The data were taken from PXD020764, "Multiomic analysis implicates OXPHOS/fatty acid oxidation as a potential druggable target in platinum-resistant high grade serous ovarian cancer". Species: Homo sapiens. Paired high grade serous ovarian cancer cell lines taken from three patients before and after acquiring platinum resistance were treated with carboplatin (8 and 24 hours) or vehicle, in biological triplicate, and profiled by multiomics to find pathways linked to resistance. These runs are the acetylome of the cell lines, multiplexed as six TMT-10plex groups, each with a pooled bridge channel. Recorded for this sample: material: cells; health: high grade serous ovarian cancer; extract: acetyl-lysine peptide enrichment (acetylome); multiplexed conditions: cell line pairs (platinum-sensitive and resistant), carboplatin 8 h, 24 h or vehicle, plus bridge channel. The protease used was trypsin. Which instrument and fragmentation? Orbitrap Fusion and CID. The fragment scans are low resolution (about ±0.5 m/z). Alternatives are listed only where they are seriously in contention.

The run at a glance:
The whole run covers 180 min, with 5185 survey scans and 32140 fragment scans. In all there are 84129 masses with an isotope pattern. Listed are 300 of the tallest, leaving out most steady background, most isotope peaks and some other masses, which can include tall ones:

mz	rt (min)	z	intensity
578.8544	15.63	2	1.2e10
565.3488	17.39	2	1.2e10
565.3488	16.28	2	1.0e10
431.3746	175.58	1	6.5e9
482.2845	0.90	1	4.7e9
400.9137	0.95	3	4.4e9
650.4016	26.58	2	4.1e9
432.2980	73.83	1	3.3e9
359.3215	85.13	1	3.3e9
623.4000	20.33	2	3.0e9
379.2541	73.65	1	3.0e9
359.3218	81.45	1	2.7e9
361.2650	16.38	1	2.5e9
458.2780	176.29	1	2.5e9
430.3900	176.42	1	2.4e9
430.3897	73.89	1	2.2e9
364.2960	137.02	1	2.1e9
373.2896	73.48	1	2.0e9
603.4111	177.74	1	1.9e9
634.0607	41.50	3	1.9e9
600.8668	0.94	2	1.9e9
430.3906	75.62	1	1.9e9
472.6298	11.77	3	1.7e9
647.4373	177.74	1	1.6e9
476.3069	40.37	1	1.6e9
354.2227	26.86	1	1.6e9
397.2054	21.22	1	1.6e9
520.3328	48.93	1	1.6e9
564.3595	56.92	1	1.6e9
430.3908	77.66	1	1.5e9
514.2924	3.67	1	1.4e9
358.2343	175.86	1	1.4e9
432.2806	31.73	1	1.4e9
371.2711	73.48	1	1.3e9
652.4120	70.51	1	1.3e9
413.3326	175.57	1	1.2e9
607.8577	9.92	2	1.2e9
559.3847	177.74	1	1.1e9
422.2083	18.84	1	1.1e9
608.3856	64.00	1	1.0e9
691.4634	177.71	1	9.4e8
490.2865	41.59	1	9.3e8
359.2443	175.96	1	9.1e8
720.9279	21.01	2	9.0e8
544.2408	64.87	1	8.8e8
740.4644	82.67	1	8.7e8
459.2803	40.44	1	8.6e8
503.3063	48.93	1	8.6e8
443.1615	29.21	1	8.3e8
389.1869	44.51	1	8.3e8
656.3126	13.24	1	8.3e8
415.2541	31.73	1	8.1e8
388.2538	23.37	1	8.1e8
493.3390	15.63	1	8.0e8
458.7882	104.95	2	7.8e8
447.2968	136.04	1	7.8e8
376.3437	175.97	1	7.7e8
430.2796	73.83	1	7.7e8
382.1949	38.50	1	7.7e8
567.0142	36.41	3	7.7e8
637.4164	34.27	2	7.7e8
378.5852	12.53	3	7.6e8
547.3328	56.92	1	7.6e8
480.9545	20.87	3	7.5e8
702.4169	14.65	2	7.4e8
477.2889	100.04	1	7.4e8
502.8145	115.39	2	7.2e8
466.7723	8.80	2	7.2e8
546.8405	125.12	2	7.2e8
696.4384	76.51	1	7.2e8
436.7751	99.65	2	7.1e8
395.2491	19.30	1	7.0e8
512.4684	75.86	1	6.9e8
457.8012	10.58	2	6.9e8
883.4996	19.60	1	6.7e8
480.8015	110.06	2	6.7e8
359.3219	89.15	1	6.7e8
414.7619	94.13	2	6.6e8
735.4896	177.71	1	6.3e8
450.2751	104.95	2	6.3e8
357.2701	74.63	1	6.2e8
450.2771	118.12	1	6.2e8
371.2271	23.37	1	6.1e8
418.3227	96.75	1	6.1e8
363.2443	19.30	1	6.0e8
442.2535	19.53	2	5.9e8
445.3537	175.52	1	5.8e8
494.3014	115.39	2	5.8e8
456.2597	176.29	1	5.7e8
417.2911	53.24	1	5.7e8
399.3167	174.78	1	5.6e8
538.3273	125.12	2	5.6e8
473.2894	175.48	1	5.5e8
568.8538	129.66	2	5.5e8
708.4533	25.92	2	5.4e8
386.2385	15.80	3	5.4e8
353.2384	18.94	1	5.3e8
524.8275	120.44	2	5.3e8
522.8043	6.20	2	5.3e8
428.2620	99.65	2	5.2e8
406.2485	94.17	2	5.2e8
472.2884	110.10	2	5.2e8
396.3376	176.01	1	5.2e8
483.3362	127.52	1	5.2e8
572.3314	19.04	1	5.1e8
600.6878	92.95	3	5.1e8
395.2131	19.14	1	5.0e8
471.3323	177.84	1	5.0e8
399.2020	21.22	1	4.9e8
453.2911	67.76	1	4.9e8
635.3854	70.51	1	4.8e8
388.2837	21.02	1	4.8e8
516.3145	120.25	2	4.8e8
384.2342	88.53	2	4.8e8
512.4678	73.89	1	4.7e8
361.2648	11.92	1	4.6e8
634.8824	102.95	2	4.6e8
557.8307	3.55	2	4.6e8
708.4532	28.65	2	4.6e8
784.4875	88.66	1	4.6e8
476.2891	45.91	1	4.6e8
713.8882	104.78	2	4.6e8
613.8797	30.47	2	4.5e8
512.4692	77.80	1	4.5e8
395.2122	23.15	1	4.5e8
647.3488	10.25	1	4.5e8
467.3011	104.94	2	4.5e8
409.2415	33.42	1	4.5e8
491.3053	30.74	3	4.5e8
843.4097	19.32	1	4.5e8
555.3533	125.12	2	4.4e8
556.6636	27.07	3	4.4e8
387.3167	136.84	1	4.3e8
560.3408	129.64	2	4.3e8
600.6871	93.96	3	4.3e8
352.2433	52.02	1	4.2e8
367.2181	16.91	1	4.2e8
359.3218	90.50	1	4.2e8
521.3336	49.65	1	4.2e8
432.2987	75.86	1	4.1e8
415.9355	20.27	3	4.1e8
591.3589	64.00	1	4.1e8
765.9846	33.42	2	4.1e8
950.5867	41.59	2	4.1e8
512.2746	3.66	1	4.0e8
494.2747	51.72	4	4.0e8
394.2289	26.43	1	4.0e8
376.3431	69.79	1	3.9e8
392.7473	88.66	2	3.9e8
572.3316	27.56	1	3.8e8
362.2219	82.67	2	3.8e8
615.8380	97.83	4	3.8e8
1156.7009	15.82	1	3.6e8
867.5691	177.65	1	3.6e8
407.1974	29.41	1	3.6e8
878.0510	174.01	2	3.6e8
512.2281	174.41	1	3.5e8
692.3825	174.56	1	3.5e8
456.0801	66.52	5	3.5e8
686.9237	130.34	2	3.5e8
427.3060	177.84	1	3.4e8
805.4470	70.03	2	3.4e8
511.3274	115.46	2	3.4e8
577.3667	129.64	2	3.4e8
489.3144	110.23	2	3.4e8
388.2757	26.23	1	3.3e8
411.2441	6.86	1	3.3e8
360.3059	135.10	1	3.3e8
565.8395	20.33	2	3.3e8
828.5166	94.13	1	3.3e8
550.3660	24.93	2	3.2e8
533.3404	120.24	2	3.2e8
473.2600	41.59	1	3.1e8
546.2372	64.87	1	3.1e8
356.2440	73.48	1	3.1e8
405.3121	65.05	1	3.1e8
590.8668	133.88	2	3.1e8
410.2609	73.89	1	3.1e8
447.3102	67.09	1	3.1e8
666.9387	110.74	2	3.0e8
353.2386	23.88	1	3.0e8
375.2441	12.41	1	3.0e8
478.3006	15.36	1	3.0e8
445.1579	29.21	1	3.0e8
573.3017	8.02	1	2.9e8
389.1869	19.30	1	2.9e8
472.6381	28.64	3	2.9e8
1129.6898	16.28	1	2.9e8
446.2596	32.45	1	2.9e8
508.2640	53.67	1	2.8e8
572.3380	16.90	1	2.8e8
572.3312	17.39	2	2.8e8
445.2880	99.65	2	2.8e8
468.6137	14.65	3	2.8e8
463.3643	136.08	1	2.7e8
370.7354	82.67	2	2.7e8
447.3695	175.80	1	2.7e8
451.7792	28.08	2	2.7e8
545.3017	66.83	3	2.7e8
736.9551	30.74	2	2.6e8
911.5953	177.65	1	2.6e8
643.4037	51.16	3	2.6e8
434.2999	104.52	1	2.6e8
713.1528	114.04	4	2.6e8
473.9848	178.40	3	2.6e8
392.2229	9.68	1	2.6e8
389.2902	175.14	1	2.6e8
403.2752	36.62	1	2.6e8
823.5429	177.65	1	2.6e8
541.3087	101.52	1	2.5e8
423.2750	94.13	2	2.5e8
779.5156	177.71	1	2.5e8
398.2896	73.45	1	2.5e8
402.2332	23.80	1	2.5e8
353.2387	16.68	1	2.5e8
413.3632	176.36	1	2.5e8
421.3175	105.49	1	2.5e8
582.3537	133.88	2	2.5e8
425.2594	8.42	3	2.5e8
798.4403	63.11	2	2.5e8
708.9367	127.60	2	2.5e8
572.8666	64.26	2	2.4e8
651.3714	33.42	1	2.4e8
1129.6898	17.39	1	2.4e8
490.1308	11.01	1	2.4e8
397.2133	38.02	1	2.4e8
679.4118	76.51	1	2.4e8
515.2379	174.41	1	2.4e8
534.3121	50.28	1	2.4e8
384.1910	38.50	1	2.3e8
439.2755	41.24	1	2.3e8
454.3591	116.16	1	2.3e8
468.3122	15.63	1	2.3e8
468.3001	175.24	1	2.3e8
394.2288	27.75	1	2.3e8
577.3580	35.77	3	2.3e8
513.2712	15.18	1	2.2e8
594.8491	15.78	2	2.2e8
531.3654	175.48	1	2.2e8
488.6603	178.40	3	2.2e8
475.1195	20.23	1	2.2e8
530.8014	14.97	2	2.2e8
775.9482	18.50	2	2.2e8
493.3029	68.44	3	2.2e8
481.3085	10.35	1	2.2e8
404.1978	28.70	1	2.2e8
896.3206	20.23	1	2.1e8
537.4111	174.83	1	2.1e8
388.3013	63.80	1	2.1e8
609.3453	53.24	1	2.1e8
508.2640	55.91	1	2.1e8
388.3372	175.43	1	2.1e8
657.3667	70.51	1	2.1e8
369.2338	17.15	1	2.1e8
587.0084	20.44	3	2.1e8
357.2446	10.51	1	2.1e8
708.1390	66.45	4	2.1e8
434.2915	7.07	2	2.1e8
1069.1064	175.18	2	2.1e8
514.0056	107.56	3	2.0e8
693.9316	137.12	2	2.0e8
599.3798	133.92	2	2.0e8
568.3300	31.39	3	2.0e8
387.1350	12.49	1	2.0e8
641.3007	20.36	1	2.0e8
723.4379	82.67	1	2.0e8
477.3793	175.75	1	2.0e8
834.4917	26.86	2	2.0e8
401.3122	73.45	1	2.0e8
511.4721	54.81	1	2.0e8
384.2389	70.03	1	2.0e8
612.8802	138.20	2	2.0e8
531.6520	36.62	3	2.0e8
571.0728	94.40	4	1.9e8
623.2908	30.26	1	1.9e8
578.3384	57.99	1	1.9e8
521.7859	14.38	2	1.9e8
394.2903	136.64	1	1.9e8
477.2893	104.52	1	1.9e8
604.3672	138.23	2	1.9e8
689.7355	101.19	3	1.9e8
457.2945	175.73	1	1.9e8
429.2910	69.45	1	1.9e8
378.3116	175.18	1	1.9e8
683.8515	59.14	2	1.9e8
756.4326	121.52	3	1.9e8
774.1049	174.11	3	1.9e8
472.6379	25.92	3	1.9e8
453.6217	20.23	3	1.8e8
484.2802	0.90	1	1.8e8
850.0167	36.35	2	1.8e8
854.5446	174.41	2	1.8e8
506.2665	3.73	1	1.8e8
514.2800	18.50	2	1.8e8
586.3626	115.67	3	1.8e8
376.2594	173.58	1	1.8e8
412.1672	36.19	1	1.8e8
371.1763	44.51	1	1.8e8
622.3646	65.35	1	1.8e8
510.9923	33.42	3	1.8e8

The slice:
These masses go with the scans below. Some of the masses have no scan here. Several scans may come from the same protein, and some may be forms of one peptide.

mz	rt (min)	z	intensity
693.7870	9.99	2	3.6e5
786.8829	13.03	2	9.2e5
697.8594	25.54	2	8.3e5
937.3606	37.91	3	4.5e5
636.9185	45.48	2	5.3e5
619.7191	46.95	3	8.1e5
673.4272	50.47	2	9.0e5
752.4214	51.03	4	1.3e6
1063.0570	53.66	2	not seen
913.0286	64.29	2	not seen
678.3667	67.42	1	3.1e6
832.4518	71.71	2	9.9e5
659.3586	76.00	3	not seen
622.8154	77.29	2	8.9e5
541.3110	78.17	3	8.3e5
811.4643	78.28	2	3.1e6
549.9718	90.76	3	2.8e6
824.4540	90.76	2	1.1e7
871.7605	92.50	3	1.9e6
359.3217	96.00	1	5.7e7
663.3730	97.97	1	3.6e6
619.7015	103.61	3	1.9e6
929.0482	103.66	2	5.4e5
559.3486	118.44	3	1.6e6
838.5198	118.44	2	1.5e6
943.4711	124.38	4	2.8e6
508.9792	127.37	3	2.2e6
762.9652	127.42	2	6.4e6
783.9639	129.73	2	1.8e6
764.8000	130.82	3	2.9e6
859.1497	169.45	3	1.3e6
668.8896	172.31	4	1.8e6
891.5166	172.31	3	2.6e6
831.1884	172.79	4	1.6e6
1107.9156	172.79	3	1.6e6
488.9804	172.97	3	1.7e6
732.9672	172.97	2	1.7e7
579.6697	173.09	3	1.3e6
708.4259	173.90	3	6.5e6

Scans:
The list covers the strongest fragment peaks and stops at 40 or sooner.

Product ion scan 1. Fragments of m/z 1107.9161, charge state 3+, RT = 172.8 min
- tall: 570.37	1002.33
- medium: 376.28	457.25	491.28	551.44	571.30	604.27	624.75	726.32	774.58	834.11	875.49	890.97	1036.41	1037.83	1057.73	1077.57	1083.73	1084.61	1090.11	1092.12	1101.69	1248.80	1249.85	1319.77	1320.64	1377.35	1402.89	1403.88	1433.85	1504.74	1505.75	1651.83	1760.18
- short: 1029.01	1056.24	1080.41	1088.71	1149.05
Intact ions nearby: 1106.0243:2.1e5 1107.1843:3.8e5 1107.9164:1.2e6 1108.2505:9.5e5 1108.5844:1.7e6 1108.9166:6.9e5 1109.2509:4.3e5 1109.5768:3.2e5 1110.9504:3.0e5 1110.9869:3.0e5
Explained peaks:
y1+	376.28
b2+	457.25
y2+	491.28
y7++	551.44
b3+	570.37
b3+ isotope	571.30
y3+	604.27
y4+	774.58
y5+	875.49
b15++	1002.33
b16-H2O++ or b16-NH3++	1029.01
b16++	1037.83
b7+	1057.73
y7-H2O+	1083.73
y7+	1101.69
y8+	1248.80
y8+ isotope	1249.85
y9+	1319.77
y9+ isotope	1320.64
b10+	1402.89
b10+ isotope	1403.88
Top candidate: (tmt)-NLIPFDQMTIEDLNEAFPETK(ac)LDK(tmt) (high)

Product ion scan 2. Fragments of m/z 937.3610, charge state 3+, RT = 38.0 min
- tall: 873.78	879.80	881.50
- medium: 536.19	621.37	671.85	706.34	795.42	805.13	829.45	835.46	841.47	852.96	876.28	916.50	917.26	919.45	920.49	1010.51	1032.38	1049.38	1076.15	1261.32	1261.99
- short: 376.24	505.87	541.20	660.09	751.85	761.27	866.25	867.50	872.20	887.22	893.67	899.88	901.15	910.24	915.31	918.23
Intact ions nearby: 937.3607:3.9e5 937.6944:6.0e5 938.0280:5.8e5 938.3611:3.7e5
Explained peaks:
y1+	376.24
y6++	505.87
y2+	536.19
y7++	541.20
y8++	621.37
b5+	660.09
y9++	671.85
y3+	706.34
y10++	751.85
y11++	795.42
y20-H2O+++	835.46
y20+++	841.47
y12++	852.96
y4+	866.25
y13-H2O++	872.20
y21-H2O+++	873.78
y21+++	879.80
y13++	881.50
b16++	901.15
y6+	1010.51
y16++ or b9-NH3+	1032.38
b9+	1049.38
y17++	1076.15
y20++	1261.99
Top candidate: (ac)-MDPNC(cam)SC(cam)AAGDSC(cam)TC(cam)AGSC(cam)K(ac)C(cam)K(tmt) (high)

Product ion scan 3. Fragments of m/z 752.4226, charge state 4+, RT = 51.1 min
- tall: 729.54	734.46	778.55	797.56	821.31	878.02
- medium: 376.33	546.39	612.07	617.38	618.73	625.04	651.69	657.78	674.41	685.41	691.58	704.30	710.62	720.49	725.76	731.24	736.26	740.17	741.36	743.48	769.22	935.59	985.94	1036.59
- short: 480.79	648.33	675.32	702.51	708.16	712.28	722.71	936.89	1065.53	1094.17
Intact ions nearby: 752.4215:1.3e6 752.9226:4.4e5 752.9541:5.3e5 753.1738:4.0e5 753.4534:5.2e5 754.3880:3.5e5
Explained peaks:
y1+	376.33
y2+	546.39
b7++	612.07
y3+	617.38
b15+++	657.78
y4+	674.41
y4+ isotope	675.32
b16+++	691.58
b17+++	710.62
y12++	712.28
b18+++	729.54
b19+++ or b5+	778.55
b20+++	797.56
b22+++	878.02
y7+	935.59
b14++	936.89
b15++	985.94
y8+	1036.59
b17++	1065.53
Top candidate: (tmt)-GQHEPSK(tmt)PPPAGETVTGGFGAK(ac)K(tmt) (high)

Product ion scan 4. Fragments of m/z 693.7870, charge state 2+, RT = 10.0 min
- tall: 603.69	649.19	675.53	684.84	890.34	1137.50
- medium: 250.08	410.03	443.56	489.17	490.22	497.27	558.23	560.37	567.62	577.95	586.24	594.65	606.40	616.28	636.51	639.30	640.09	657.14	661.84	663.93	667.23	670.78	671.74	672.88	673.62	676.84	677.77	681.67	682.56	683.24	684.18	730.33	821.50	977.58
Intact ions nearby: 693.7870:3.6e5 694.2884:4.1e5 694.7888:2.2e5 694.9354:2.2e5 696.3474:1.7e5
Explained peaks:
y2+	250.08
y3+	410.03
y4+	497.27
b4+	560.37
b9++	649.19
y5+	657.14
parent-H2O++	684.84
b5+	730.33
b6+	890.34
b7+	977.58
b8+	1137.50
Top candidate: (tmt)-GASDK(ac)C(cam)SC(cam)C(cam)A (high)

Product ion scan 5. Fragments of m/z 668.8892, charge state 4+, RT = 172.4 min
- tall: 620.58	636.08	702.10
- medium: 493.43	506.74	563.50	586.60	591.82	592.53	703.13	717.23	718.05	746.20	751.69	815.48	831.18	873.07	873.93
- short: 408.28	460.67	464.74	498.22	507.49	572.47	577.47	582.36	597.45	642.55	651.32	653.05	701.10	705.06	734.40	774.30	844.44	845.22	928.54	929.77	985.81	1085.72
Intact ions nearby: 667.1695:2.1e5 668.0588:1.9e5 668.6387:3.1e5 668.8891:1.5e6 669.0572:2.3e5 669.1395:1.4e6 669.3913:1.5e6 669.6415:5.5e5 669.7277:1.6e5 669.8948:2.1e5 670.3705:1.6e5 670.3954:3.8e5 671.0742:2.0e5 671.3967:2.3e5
Explained peaks:
b9++	493.43
y7++	506.74
y8++ or y13+++	563.50
b10++	586.60
y9++	591.82
y10++	620.58
b11++	636.08
y11++	702.10
b12++	717.23
b13++	746.20
y12++	751.69
b14++	774.30
b7+	815.48
b15++	831.18
y5+ or y13++	844.44
y14++	873.07
b8+	928.54
y15++	929.77
y16++ or b9+	985.81
Top candidate: (tmt)-TAATAGIIGWVYGGIPAFIHAK(tmt) (high)

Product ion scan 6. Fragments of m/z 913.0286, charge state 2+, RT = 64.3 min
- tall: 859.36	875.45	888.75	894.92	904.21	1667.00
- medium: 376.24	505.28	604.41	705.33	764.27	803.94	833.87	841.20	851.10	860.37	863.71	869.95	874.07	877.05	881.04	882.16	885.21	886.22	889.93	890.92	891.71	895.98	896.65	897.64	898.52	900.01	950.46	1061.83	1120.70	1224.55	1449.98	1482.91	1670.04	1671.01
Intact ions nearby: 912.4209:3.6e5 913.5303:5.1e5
Explained peaks:
y1+	376.24
y2+	505.28
y3+	604.41
y4+	705.33
b5+	764.27
y5+	875.45
parent-H2O++	904.21
b7+	950.46
y7+	1061.83
b8+	1120.70
y8+	1224.55
b11+	1449.98
y11+	1482.91
Top candidate: (tmt)-IGSNYSVK(ac)TVEK(tmt) (high)

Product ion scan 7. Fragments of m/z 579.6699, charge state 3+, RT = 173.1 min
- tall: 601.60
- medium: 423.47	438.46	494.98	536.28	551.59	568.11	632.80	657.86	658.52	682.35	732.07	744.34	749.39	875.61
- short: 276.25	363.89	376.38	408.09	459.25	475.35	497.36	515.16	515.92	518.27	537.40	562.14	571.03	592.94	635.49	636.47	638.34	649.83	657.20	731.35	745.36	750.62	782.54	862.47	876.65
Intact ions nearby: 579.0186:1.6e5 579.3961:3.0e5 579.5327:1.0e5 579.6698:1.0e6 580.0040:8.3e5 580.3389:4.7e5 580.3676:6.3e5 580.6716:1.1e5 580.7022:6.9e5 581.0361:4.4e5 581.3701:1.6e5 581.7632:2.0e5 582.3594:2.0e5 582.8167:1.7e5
Explained peaks:
y2+	276.25
b6++	438.46
b7++	494.98
b3+	515.16
y4-H2O+	518.27
y4+	536.28
y4+ isotope	537.40
b8++	551.59
b9++	601.60
y5+	635.49
y5+ isotope	636.47
b10++	657.86
b11++ or y6-H2O+	731.35
b5+	744.34
b5+ isotope	745.36
y6+	749.39
y7+	862.47
b6+	875.61
b6+ isotope	876.65
Top candidate: (tmt)-ATLTQMLNVIFTR (high)

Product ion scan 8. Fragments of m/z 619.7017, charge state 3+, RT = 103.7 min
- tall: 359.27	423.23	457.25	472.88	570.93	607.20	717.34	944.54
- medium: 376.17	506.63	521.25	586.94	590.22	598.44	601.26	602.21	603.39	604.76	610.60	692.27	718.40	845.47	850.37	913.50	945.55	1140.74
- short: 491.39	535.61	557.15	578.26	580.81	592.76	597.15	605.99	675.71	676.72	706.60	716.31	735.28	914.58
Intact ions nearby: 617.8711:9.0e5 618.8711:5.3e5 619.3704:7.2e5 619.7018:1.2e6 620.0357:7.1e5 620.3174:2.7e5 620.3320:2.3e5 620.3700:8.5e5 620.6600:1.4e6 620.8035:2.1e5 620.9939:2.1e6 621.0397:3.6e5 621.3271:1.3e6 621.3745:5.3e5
Explained peaks:
y1+	376.17
b5++	423.23
y6++	457.25
b6++	472.88
y7++	506.63
b7++	521.25
b8++	570.93
y4+	717.34
y4+ isotope	718.40
b5+	845.47
y6+	913.50
y6+ isotope	914.58
b6+	944.54
b6+ isotope	945.55
b8+	1140.74
Top candidate: (tmt)-FNALK(ac)VPVPEDK(tmt) (high)

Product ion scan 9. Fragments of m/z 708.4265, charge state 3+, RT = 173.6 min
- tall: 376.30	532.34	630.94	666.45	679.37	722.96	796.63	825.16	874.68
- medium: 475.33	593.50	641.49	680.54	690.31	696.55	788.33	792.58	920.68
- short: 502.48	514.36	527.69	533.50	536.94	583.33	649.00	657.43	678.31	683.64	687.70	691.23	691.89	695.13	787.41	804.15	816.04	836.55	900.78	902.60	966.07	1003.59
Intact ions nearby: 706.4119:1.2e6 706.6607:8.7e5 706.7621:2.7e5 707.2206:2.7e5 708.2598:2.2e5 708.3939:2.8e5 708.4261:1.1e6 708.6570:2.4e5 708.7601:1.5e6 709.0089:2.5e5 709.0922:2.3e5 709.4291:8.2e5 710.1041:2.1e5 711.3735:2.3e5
Explained peaks:
y1+	376.30
y2+	475.33
b7++	502.48
y3-H2O+	514.36
y3+	532.34
y3+ isotope	533.50
b8-H2O++	536.94
b9-H2O++	593.50
b10++	630.94
b4+	641.49
b11-H2O++	657.43
b11++	666.45
y4+	679.37
y4+ isotope	680.54
b12++	722.96
b13-H2O++	787.41
b5+	788.33
y5+	792.58
b13++	796.63
b14-H2O++	816.04
b14++	825.16
b15++	874.68
y7+	920.68
b7+	1003.59
Top candidate: (tmt)-ANIIFNTSLGAIFGVK(tmt) (high)

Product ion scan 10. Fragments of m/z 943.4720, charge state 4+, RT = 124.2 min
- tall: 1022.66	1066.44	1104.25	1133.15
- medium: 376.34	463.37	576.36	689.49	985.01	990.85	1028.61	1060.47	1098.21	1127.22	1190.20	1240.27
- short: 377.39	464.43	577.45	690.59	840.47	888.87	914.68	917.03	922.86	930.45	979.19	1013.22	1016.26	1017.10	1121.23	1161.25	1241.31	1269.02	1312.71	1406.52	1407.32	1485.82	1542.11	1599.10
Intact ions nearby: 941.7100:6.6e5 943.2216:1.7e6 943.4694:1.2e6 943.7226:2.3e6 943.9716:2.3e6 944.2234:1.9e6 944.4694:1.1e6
Explained peaks: none
Top candidate: no reliable match

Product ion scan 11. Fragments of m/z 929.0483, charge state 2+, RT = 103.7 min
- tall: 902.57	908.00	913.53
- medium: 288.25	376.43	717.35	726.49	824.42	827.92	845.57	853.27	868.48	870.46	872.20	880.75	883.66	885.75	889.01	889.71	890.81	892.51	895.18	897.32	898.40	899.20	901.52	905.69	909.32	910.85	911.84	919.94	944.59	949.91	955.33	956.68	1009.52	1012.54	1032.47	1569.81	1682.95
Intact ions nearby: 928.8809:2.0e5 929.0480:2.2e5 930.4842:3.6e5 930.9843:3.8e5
Same neutral mass as scan 8, in a different charge state and at about the same time. Shared peaks include that scan's b5+, b6+, y1+, y4+ and y6+.
Explained peaks:
y1+	376.43
y4+	717.35
b5+	845.57
y6+	913.53
parent-H2O++	919.94
b6+	944.59
y7+	1012.54
Top candidate: (tmt)-FNALK(ac)VPVPEDK(tmt) (fairly high)

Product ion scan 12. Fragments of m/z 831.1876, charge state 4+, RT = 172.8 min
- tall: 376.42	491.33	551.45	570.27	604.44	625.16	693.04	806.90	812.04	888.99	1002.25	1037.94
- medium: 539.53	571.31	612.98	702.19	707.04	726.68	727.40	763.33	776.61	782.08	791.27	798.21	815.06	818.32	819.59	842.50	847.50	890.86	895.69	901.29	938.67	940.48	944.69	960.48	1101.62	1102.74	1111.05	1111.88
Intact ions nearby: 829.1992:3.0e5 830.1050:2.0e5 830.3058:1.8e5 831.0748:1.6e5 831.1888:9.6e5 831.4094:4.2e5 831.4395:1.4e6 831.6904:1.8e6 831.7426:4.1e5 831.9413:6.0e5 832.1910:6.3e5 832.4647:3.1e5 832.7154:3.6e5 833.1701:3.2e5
The same neutral mass as scan 1, at another charge and at about the same time. Recurring here: that scan's b3+, b15++, b16++, y1+, y2+, y3+, y7+ and y7++.
Explained peaks:
y1+	376.42
y2+	491.33
y7++	551.45
b3+	570.27
b3+ isotope	571.31
y3+	604.44
b10++	702.19
y11++	782.08
b12-H2O++	815.06
y14++	960.48
b15++	1002.25
b16++	1037.94
y7+	1101.62
b17++	1111.05
Top candidate: (tmt)-NLIPFDQMTIEDLNEAFPETK(ac)LDK(tmt) (fairly high)

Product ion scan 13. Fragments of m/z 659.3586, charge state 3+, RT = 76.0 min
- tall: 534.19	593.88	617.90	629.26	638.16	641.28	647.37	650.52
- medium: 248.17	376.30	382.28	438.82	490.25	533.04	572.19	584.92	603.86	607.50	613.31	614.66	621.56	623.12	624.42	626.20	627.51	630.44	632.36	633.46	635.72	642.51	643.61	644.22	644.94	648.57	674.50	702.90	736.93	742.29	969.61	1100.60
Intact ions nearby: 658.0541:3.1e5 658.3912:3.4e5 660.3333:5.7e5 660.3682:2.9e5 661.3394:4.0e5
Explained peaks:
b5++ or b2-H2O+	382.28
b6++	438.82
b8++	533.04
y5+	572.19
y11++	607.50
b9++	617.90
b4+	626.20
y6+	629.26
y6+ isotope	630.44
b10++	674.50
b11++	702.90
y7+	742.29
y9+	969.61
y10+	1100.60
Top candidate: (tmt)-GIPEHLMGK(ac)LGPNGER (high)

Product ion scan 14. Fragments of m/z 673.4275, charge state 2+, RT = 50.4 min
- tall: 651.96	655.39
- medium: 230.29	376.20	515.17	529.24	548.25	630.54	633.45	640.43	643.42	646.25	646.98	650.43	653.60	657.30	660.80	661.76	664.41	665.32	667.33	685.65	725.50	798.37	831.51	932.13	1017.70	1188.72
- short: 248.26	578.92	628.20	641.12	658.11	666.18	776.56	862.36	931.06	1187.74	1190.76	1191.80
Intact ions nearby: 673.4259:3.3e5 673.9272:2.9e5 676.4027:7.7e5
Explained peaks:
y1+	376.20
b3+	515.17
y3+	548.25
y4-H2O+	643.42
y4+	661.76
parent-H2O++	664.41
b4-H2O+	667.33
b5+	798.37
y5+	831.51
y7+	1017.70
Top candidate: (tmt)-VGEK(ac)LATK(tmt) (high)

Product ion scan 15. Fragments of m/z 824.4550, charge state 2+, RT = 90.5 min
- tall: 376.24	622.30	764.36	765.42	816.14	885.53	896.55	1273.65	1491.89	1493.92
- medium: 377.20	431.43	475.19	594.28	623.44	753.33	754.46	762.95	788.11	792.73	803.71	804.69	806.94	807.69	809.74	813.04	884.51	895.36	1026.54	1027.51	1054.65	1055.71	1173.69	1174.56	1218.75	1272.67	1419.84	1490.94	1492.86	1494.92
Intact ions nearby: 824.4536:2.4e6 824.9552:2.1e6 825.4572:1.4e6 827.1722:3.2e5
Explained peaks:
y1+	376.24
y2+	475.19
b3+	594.28
y3+	622.30
y4+	753.33
b4+	764.36
y5+	884.51
b5+	895.36
b6+	1026.54
y6+	1054.65
b8+	1272.67
Top candidate: (tmt)-SNYK(ac)MMFVK(tmt) (high)

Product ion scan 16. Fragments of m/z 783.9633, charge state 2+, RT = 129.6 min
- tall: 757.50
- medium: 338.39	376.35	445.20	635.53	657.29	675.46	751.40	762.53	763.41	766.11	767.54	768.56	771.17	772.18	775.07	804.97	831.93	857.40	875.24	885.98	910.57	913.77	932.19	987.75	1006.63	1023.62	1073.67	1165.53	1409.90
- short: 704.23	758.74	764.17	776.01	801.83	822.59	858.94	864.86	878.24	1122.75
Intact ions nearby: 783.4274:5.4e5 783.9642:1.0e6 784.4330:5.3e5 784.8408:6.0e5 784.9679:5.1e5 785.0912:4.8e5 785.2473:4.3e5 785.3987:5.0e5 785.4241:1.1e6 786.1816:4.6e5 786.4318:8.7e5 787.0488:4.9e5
Explained peaks:
b2+	445.20
b4+	657.29
y7+	763.41
parent-H2O++	775.07
y8+	910.57
y9-NH3+	1006.63
y9+	1023.62
b8+	1073.67
y10+	1122.75
Top candidate: (tmt)-SQVLFAVVFTAR (high)

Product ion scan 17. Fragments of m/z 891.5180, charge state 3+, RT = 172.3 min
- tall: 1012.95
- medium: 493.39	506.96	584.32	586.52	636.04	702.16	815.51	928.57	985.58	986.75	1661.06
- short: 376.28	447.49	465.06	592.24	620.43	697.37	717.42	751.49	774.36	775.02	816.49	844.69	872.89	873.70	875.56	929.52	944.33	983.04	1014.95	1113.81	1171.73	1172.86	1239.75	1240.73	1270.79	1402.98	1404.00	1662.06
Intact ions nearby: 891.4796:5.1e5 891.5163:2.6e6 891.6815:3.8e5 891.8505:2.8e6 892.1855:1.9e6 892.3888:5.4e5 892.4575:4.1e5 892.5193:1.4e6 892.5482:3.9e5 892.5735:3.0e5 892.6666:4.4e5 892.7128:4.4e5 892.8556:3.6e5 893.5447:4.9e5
The same neutral mass as scan 5, at another charge and at about the same time. The peaks in common include scan 5's b11++, b12++, b14++, y7++, y9++, y11++, y12++ and y14++.
Explained peaks:
y1+	376.28
y2+	447.49
b9++	493.39
y7++	506.96
y3+	584.32
b10++	586.52
y9++	592.24
b11++	636.04
y4+	697.37
y11++	702.16
b12++	717.42
y12++	751.49
b14++	774.36
b7+	815.51
b7+ isotope	816.49
y5+ or y13++	844.69
y14++	872.89
b8+	928.57
b9+	985.58
b9+ isotope	986.75
y7+	1012.95
y17++	1014.95
b20++	1113.81
b10+ or y21++	1171.73
y10+	1239.75
b11+	1270.79
y11+	1402.98
y11+ isotope	1404.00
b15+	1661.06
b15+ isotope	1662.06
Top candidate: (tmt)-TAATAGIIGWVYGGIPAFIHAK(tmt) (high)

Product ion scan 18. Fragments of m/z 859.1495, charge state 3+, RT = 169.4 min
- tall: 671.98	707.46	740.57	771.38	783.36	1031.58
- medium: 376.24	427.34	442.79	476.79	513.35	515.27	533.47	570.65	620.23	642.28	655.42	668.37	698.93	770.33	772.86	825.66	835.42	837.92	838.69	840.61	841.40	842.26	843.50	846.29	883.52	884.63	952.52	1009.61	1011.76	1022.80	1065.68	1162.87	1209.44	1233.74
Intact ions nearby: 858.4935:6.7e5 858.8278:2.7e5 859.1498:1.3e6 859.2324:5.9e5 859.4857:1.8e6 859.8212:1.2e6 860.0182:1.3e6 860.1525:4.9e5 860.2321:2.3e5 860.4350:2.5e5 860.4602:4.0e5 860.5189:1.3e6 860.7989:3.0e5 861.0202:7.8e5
Explained peaks:
y1+	376.24
y5++	442.79
y2+	513.35
b3+	515.27
b8++	533.47
y3+	642.28
y14+++	655.42
b10++	671.98
b11++	707.46
b5+	740.57
y4+	771.38
b12++	772.86
b6-H2O+	835.42
y5+	884.63
b7+	952.52
y6+	1031.58
b8+	1065.68
y8+	1233.74
Top candidate: (tmt)-IATPQIVINYAMFLEEHK(tmt) (high)

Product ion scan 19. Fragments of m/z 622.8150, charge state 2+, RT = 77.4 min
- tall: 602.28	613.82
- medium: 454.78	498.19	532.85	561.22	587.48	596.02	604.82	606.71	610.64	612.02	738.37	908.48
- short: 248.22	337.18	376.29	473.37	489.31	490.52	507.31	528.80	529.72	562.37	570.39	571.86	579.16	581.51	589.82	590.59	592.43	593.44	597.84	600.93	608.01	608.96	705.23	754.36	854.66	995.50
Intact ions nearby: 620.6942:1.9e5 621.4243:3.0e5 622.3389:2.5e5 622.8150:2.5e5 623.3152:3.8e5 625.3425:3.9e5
Explained peaks:
y4+	337.18
b5++	454.78
y5-H2O+	489.31
b6++	498.19
y5+	507.31
b8++	570.39
parent-H2O++	613.82
b4+	738.37
b5+	908.48
b6+	995.50
Top candidate: (tmt)-MMFVK(ac)SSGS (high)

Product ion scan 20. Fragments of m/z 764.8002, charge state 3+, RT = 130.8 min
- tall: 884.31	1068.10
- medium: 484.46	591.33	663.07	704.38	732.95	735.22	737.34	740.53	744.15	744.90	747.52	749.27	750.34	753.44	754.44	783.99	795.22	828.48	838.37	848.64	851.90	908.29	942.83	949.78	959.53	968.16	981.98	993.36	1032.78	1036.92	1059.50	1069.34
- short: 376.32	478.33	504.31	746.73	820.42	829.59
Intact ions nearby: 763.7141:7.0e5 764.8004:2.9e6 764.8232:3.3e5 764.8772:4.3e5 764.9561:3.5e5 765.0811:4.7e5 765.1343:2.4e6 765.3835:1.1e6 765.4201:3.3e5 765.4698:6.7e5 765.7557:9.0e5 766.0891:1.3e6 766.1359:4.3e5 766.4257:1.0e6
Explained peaks:
y1+	376.32
b2+	478.33
y2+	504.31
b3+	591.33
y9++	663.07
b4+	704.38
b10++	732.95
y10++	744.90
y11++	795.22
y5+	828.48
y5+ isotope	829.59
b12++	838.37
y12++	851.90
y13++	908.29
b14++	959.53
y14++	981.98
Top candidate: (tmt)-TFLLTYVLQRPNLQK(tmt) (high)

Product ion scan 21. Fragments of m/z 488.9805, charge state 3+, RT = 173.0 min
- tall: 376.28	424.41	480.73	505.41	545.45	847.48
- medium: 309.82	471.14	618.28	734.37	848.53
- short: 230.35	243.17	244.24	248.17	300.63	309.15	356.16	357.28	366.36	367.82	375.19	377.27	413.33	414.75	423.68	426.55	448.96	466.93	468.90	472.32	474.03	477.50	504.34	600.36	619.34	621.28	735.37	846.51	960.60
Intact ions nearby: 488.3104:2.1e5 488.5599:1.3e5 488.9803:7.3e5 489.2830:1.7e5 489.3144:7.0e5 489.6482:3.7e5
Explained peaks:
y3++	309.82
y4-H2O++	357.28
y4++	366.36
b4++	367.82
y1+	376.28
y1+ isotope	377.27
b5++	424.41
b6++	480.73
y2+	505.41
b7++	545.45
y3-H2O+	600.36
y3+	618.28
y3+ isotope	619.34
b3+	621.28
b4+	734.37
b4+ isotope	735.37
b5+	847.48
b5+ isotope	848.53
b6+	960.60
Top candidate: (tmt)-LFMLLLEK(tmt) (high)

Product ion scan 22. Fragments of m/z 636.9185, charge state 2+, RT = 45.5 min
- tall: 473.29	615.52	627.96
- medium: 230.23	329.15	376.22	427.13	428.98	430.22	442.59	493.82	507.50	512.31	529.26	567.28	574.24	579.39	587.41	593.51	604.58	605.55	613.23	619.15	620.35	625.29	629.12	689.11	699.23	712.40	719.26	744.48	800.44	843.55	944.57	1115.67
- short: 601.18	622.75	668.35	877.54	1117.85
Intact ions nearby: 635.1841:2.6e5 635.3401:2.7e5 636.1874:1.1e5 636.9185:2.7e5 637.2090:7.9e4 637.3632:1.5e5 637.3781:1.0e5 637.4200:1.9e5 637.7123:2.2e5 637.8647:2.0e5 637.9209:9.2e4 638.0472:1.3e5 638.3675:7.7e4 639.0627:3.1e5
Explained peaks:
b1+	329.15
y1+	376.22
b2+	430.22
y2+	473.29
b3-NH3+	512.31
b3+	529.26
y3+	574.24
parent-H2O++	627.96
y4+	744.48
b5+	800.44
y5+	843.55
y6+	944.57
Top candidate: (tmt)-VTVK(ac)TPK(tmt) (high)

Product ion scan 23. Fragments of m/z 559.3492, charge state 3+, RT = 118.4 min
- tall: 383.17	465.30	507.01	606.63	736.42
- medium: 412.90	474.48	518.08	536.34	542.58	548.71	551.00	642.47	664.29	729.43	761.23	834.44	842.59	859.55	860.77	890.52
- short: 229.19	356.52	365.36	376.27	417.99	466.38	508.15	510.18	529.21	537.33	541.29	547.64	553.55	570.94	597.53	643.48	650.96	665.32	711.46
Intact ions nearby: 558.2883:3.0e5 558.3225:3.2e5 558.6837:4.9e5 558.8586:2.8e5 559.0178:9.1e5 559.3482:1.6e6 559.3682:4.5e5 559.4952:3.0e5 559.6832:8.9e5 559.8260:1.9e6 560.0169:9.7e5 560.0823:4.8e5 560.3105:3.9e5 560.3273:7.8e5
Explained peaks:
y10+++	383.17
b6-H2O++	412.90
y7++	417.99
y4+	465.30
y4+ isotope	466.38
y8++	474.48
b7++	507.01
y9++	518.08
y5+	536.34
y5+ isotope	537.33
parent-H2O+++	553.55
b8++	570.94
b9-H2O++	597.53
b9++	606.63
b4+	642.47
b4+ isotope	643.48
y6+	664.29
y6+ isotope	665.32
b11++ or b5-H2O+	711.46
b5+	729.43
b12++	761.23
y7+	834.44
b6+	842.59
Top candidate: (tmt)-SVLISLK(ac)QAPLVH (high)

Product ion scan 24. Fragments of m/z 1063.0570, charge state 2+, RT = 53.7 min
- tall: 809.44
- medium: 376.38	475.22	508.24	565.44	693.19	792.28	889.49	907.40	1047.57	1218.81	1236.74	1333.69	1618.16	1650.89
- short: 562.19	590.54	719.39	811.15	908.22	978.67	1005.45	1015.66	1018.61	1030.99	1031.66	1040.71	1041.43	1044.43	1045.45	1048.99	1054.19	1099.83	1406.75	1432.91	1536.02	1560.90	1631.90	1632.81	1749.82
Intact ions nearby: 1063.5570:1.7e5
Explained peaks:
y1+	376.38
y2+	475.22
b3+	565.44
y3+	590.54
b4+	693.19
y4+	719.39
b5+	792.28
y5+ or b6-H2O+	889.49
b6+	907.40
b6+ isotope	908.22
b7+	978.67
y6+	1018.61
parent-H2O++	1054.19
y8+	1218.81
b9+	1236.74
y9+	1333.69
b10+	1406.75
y10+	1432.91
b11+	1536.02
y11+	1560.90
y12+	1631.90
b12+	1650.89
b13+	1749.82
Top candidate: (tmt)-YTAQVDAEEK(ac)EDVK(tmt) (high)

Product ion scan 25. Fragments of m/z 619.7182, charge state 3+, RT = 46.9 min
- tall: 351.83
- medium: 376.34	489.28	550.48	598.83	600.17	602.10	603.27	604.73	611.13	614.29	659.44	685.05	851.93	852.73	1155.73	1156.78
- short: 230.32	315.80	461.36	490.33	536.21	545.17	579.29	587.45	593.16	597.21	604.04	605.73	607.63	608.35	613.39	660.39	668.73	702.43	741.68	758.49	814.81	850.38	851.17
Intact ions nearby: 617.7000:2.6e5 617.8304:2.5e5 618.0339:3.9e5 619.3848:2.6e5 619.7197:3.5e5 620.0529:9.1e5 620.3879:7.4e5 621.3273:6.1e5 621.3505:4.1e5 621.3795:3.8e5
Explained peaks:
b2++	351.83
y1+	376.34
y2+	489.28
y2+ isotope	490.33
b6++	550.48
b1+	587.45
b7++	600.17
y3+	659.44
y3+ isotope	660.39
b8++	685.05
b2+	702.43
y4+	758.49
y8+	1155.73
y8+ isotope	1156.78
Top candidate: (tmt)-K(tmt)DPGNEVK(ac)LK(tmt) (high)

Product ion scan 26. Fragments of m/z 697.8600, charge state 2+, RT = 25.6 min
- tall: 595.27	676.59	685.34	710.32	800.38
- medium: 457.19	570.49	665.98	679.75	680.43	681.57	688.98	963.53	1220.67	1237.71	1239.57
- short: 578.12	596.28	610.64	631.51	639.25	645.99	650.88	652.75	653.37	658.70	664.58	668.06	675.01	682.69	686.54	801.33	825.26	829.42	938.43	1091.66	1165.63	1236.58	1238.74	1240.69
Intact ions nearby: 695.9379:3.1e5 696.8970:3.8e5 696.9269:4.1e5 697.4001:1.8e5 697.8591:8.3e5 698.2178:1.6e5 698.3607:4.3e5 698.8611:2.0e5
Explained peaks:
b2+	457.19
b3+	570.49
y4-NH3+	578.12
y4+	595.27
y4+ isotope	596.28
b4+	685.34
parent-H2O++	688.98
y5+	710.32
b5+	800.38
b5+ isotope	801.33
y6+	825.26
y7+	938.43
b6+	963.53
b7+	1091.66
b8+	1220.67
Top candidate: (tmt)-GK(ac)LDDYQER (high)

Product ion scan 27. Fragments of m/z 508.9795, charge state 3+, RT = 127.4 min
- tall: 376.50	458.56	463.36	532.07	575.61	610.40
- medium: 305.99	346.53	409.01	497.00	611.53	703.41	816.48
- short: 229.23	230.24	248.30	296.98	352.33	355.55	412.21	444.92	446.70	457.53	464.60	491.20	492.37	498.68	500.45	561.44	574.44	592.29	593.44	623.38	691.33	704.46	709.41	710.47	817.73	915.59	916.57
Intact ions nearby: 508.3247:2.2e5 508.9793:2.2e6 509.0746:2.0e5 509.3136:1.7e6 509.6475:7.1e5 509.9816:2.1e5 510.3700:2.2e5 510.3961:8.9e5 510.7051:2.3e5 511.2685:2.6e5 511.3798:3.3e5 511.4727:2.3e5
Explained peaks:
y3++	305.99
b4++	352.33
y4++	355.55
b5++	409.01
b6++	458.56
y2+	463.36
b7++	532.07
b8++	575.61
y3-H2O+	592.29
y3-H2O+ isotope	593.44
y3+	610.40
y3+ isotope	611.53
b4+	703.41
b4+ isotope	704.46
y4+	709.41
y4+ isotope	710.47
b5+	816.48
b6+	915.59
b6+ isotope	916.57
Top candidate: (tmt)-MAK(ac)TLVFSK(tmt) (high)

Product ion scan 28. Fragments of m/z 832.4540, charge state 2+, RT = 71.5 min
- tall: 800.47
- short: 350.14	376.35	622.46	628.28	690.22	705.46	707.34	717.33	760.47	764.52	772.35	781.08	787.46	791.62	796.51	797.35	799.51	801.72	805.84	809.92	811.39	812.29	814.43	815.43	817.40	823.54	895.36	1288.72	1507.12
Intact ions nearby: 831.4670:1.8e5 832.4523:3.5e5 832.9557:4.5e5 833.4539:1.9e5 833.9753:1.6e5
Relative to scan 15, the neutral mass is about 16.00 Da heavier. The peaks in common include scan 15's b4+, y1+ and y3+. Moved by the same mass: scan 15's b8+ to 1288.72.
Explained peaks:
y1+	376.35
y3+	622.46
b4+	764.52
parent-H2O++	823.54
b8+	1288.72
Top candidate: (tmt)-SNYK(ac)MM(ox)FVK(tmt) (medium) or (tmt)-SNYK(ac)M(ox)MFVK(tmt) (very low)
The fragments leave the site open.

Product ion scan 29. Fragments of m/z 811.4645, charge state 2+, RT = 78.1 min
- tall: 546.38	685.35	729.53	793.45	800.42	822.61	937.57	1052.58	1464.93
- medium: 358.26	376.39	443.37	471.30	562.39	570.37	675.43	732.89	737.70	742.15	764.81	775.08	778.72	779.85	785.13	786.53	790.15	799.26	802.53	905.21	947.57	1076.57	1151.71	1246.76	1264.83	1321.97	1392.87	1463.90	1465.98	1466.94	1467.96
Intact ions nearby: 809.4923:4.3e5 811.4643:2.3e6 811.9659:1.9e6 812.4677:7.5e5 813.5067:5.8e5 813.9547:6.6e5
Explained peaks:
b2+	358.26
y1+	376.39
a3+	443.37
b3+	471.30
y2+	546.38
b4+	570.37
y3+	675.43
b5+	685.35
b6+	800.42
parent-H2O++	802.53
y4+	822.61
y5+	937.57
b7+	947.57
y6+	1052.58
b8+	1076.57
y7+	1151.71
b9+ or y8-H2O+	1246.76
y8+	1264.83
Top candidate: (tmt)-AGLVDDFEK(ac)K(tmt) (high)

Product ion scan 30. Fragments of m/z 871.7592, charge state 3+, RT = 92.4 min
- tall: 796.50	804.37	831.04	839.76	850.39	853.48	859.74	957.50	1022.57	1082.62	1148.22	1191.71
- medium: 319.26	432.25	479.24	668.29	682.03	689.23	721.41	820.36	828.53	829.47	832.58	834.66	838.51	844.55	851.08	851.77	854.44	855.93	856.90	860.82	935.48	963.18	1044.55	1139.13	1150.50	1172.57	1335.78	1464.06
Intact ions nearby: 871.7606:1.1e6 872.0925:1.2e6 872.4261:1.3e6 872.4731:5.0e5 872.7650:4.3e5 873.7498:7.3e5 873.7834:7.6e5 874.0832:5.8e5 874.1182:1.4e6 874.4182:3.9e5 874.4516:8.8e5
Explained peaks:
y3+	319.26
y4+	432.25
b6++	479.24
b9++	668.29
y12++	721.41
b11++	796.50
y7+	804.37
y14-NH3++ or y14-H2O++	820.36
b5+	828.53
b5+ isotope	829.47
b12-H2O++	831.04
b12++	839.76
y8+	935.48
b6+	957.50
b14++	963.18
y9+	1022.57
b7+	1044.55
b16-H2O++	1082.62
b17-H2O++	1139.13
b17++	1148.22
y10+	1150.50
b8+	1172.57
b18++	1191.71
b9+	1335.78
Top candidate: (tmt)-INEELESQYQQSMDSK(ac)LSGR (high)

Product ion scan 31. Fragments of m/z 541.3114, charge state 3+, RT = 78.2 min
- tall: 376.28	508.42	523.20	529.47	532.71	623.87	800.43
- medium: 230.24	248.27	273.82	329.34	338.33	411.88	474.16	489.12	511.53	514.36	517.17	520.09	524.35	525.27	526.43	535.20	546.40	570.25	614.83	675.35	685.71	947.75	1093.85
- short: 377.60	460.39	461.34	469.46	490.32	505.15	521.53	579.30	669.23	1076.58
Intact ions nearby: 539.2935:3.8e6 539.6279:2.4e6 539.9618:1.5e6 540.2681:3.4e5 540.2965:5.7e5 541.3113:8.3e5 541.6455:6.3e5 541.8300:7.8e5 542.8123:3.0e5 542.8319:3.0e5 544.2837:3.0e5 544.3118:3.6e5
Same neutral mass as scan 29, in a different charge state and at about the same time. The peaks in common include that scan's b4+, b6+, b8+, y1+, y2+ and y3+.
Explained peaks:
y2++	273.82
y3++	338.33
y1+	376.28
y4++	411.88
y5-H2O++	460.39
y5++	469.46
b7++	474.16
y2+	546.40
b4+	570.25
b9-H2O++	614.83
b9++	623.87
y3+	675.35
b6+	800.43
b8+	1076.58
Top candidate: (tmt)-AGLVDDFEK(ac)K(tmt) (high)

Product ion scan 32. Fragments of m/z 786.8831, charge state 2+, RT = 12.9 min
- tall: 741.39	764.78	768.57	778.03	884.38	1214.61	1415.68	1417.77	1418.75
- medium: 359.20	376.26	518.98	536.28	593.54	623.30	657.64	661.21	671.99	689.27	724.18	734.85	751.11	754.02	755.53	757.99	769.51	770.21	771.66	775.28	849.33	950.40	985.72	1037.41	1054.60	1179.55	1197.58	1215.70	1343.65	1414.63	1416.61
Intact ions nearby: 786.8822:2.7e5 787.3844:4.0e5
Explained peaks:
b1+	359.20
y1+	376.26
y2+	536.28
y3+	623.30
a3+	661.21
b3+	689.27
y4+	724.18
parent-H2O++	778.03
b4+	849.33
y5+	884.38
b5+	950.40
b6+	1037.41
y6+	1054.60
b7-H2O+	1179.55
b7+ or y7-NH3+	1197.58
y7+	1214.61
y7+ isotope	1215.70
Top candidate: (tmt)-EC(cam)K(ac)C(cam)TSC(cam)K(tmt) (high)

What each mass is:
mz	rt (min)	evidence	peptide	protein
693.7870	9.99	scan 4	(tmt)-GASDK(ac)C(cam)SC(cam)C(cam)A	MT2A
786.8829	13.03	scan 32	(tmt)-EC(cam)K(ac)C(cam)TSC(cam)K(tmt)	MT2A (or a close relative)
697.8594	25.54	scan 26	(tmt)-GK(ac)LDDYQER	CAPRIN1
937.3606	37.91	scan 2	(ac)-MDPNC(cam)SC(cam)AAGDSC(cam)TC(cam)AGSC(cam)K(ac)C(cam)K(tmt)	MT2A
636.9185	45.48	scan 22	(tmt)-VTVK(ac)TPK(tmt)	UBQLN4 (or a close relative)
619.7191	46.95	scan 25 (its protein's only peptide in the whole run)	(tmt)-K(tmt)DPGNEVK(ac)LK(tmt)	ECI2 (rests on one peptide)
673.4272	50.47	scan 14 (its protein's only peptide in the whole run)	(tmt)-VGEK(ac)LATK(tmt)	LIG3 (rests on one peptide)
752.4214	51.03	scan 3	(tmt)-GQHEPSK(tmt)PPPAGETVTGGFGAK(ac)K(tmt)	CCDC86
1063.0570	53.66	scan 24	(tmt)-YTAQVDAEEK(ac)EDVK(tmt)	ATP5PD
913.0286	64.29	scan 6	(tmt)-IGSNYSVK(ac)TVEK(tmt)	SQOR
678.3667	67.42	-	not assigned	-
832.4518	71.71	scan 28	(tmt)-SNYK(ac)MM(ox)FVK(tmt) (site uncertain)	SMAP
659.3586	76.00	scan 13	(tmt)-GIPEHLMGK(ac)LGPNGER	KDM3B
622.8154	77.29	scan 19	(tmt)-MMFVK(ac)SSGS	SMAP
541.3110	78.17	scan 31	(tmt)-AGLVDDFEK(ac)K(tmt)	ATP5PD
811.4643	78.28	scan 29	(tmt)-AGLVDDFEK(ac)K(tmt)	ATP5PD
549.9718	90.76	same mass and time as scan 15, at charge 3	(tmt)-SNYK(ac)MMFVK(tmt)	SMAP
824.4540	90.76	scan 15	(tmt)-SNYK(ac)MMFVK(tmt)	SMAP
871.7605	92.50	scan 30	(tmt)-INEELESQYQQSMDSK(ac)LSGR	SMAP
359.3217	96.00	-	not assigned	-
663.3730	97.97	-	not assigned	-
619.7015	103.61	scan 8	(tmt)-FNALK(ac)VPVPEDK(tmt)	ATP5PD
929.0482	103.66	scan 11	(tmt)-FNALK(ac)VPVPEDK(tmt)	ATP5PD
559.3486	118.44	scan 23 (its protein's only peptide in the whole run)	(tmt)-SVLISLK(ac)QAPLVH	CLTA (rests on one peptide)
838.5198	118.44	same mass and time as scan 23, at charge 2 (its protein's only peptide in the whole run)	(tmt)-SVLISLK(ac)QAPLVH	CLTA (rests on one peptide)
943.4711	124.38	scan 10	not assigned	-
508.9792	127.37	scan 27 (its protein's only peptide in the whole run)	(tmt)-MAK(ac)TLVFSK(tmt)	ACSBG2 (rests on one peptide)
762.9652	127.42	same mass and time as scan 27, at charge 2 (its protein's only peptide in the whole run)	(tmt)-MAK(ac)TLVFSK(tmt)	ACSBG2 (rests on one peptide)
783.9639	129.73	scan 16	(tmt)-SQVLFAVVFTAR	KDELR1
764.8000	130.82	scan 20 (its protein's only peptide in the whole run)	(tmt)-TFLLTYVLQRPNLQK(tmt)	XPO4 (rests on one peptide)
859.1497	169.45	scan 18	(tmt)-IATPQIVINYAMFLEEHK(tmt)	XAB2
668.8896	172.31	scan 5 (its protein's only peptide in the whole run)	(tmt)-TAATAGIIGWVYGGIPAFIHAK(tmt)	TIMMDC1 (rests on one peptide)
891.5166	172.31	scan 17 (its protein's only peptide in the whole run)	(tmt)-TAATAGIIGWVYGGIPAFIHAK(tmt)	TIMMDC1 (rests on one peptide)
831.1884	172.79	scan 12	(tmt)-NLIPFDQMTIEDLNEAFPETK(ac)LDK(tmt)	ATP5PD
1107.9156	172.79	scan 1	(tmt)-NLIPFDQMTIEDLNEAFPETK(ac)LDK(tmt)	ATP5PD
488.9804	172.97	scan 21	(tmt)-LFMLLLEK(tmt)	DDB1
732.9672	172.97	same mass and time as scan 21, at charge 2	(tmt)-LFMLLLEK(tmt)	DDB1
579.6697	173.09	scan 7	(tmt)-ATLTQMLNVIFTR	ARFGEF2
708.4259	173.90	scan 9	(tmt)-ANIIFNTSLGAIFGVK(tmt)	SQOR

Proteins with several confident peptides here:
- Scans 1, 8, 11, 12, 24, 29 and 31: 4 peptides of ATP synthase peripheral stalk subunit d, mitochondrial (ATP5PD, O75947). These scans cover residues 64-99 and 124-147 of its 161 residues.
- Scans 2, 4 and 32: 3 peptides of Metallothionein-2 (MT2A, P02795). These scans cover residues 1-30 and 52-61 of its 61 residues. 1 of the peptides could also come from a close relative.
- Scans 6 and 9: 2 peptides of Sulfide:quinone oxidoreductase, mitochondrial (SQOR, Q9Y6N5). These scans cover residues 166-177 and 225-240 of its 450 residues.
- Scans 15, 19, 28 and 30: 3 peptides of Small acidic protein (SMAP, O00193). These scans cover residues 76-95 and 171-183 of its 183 residues.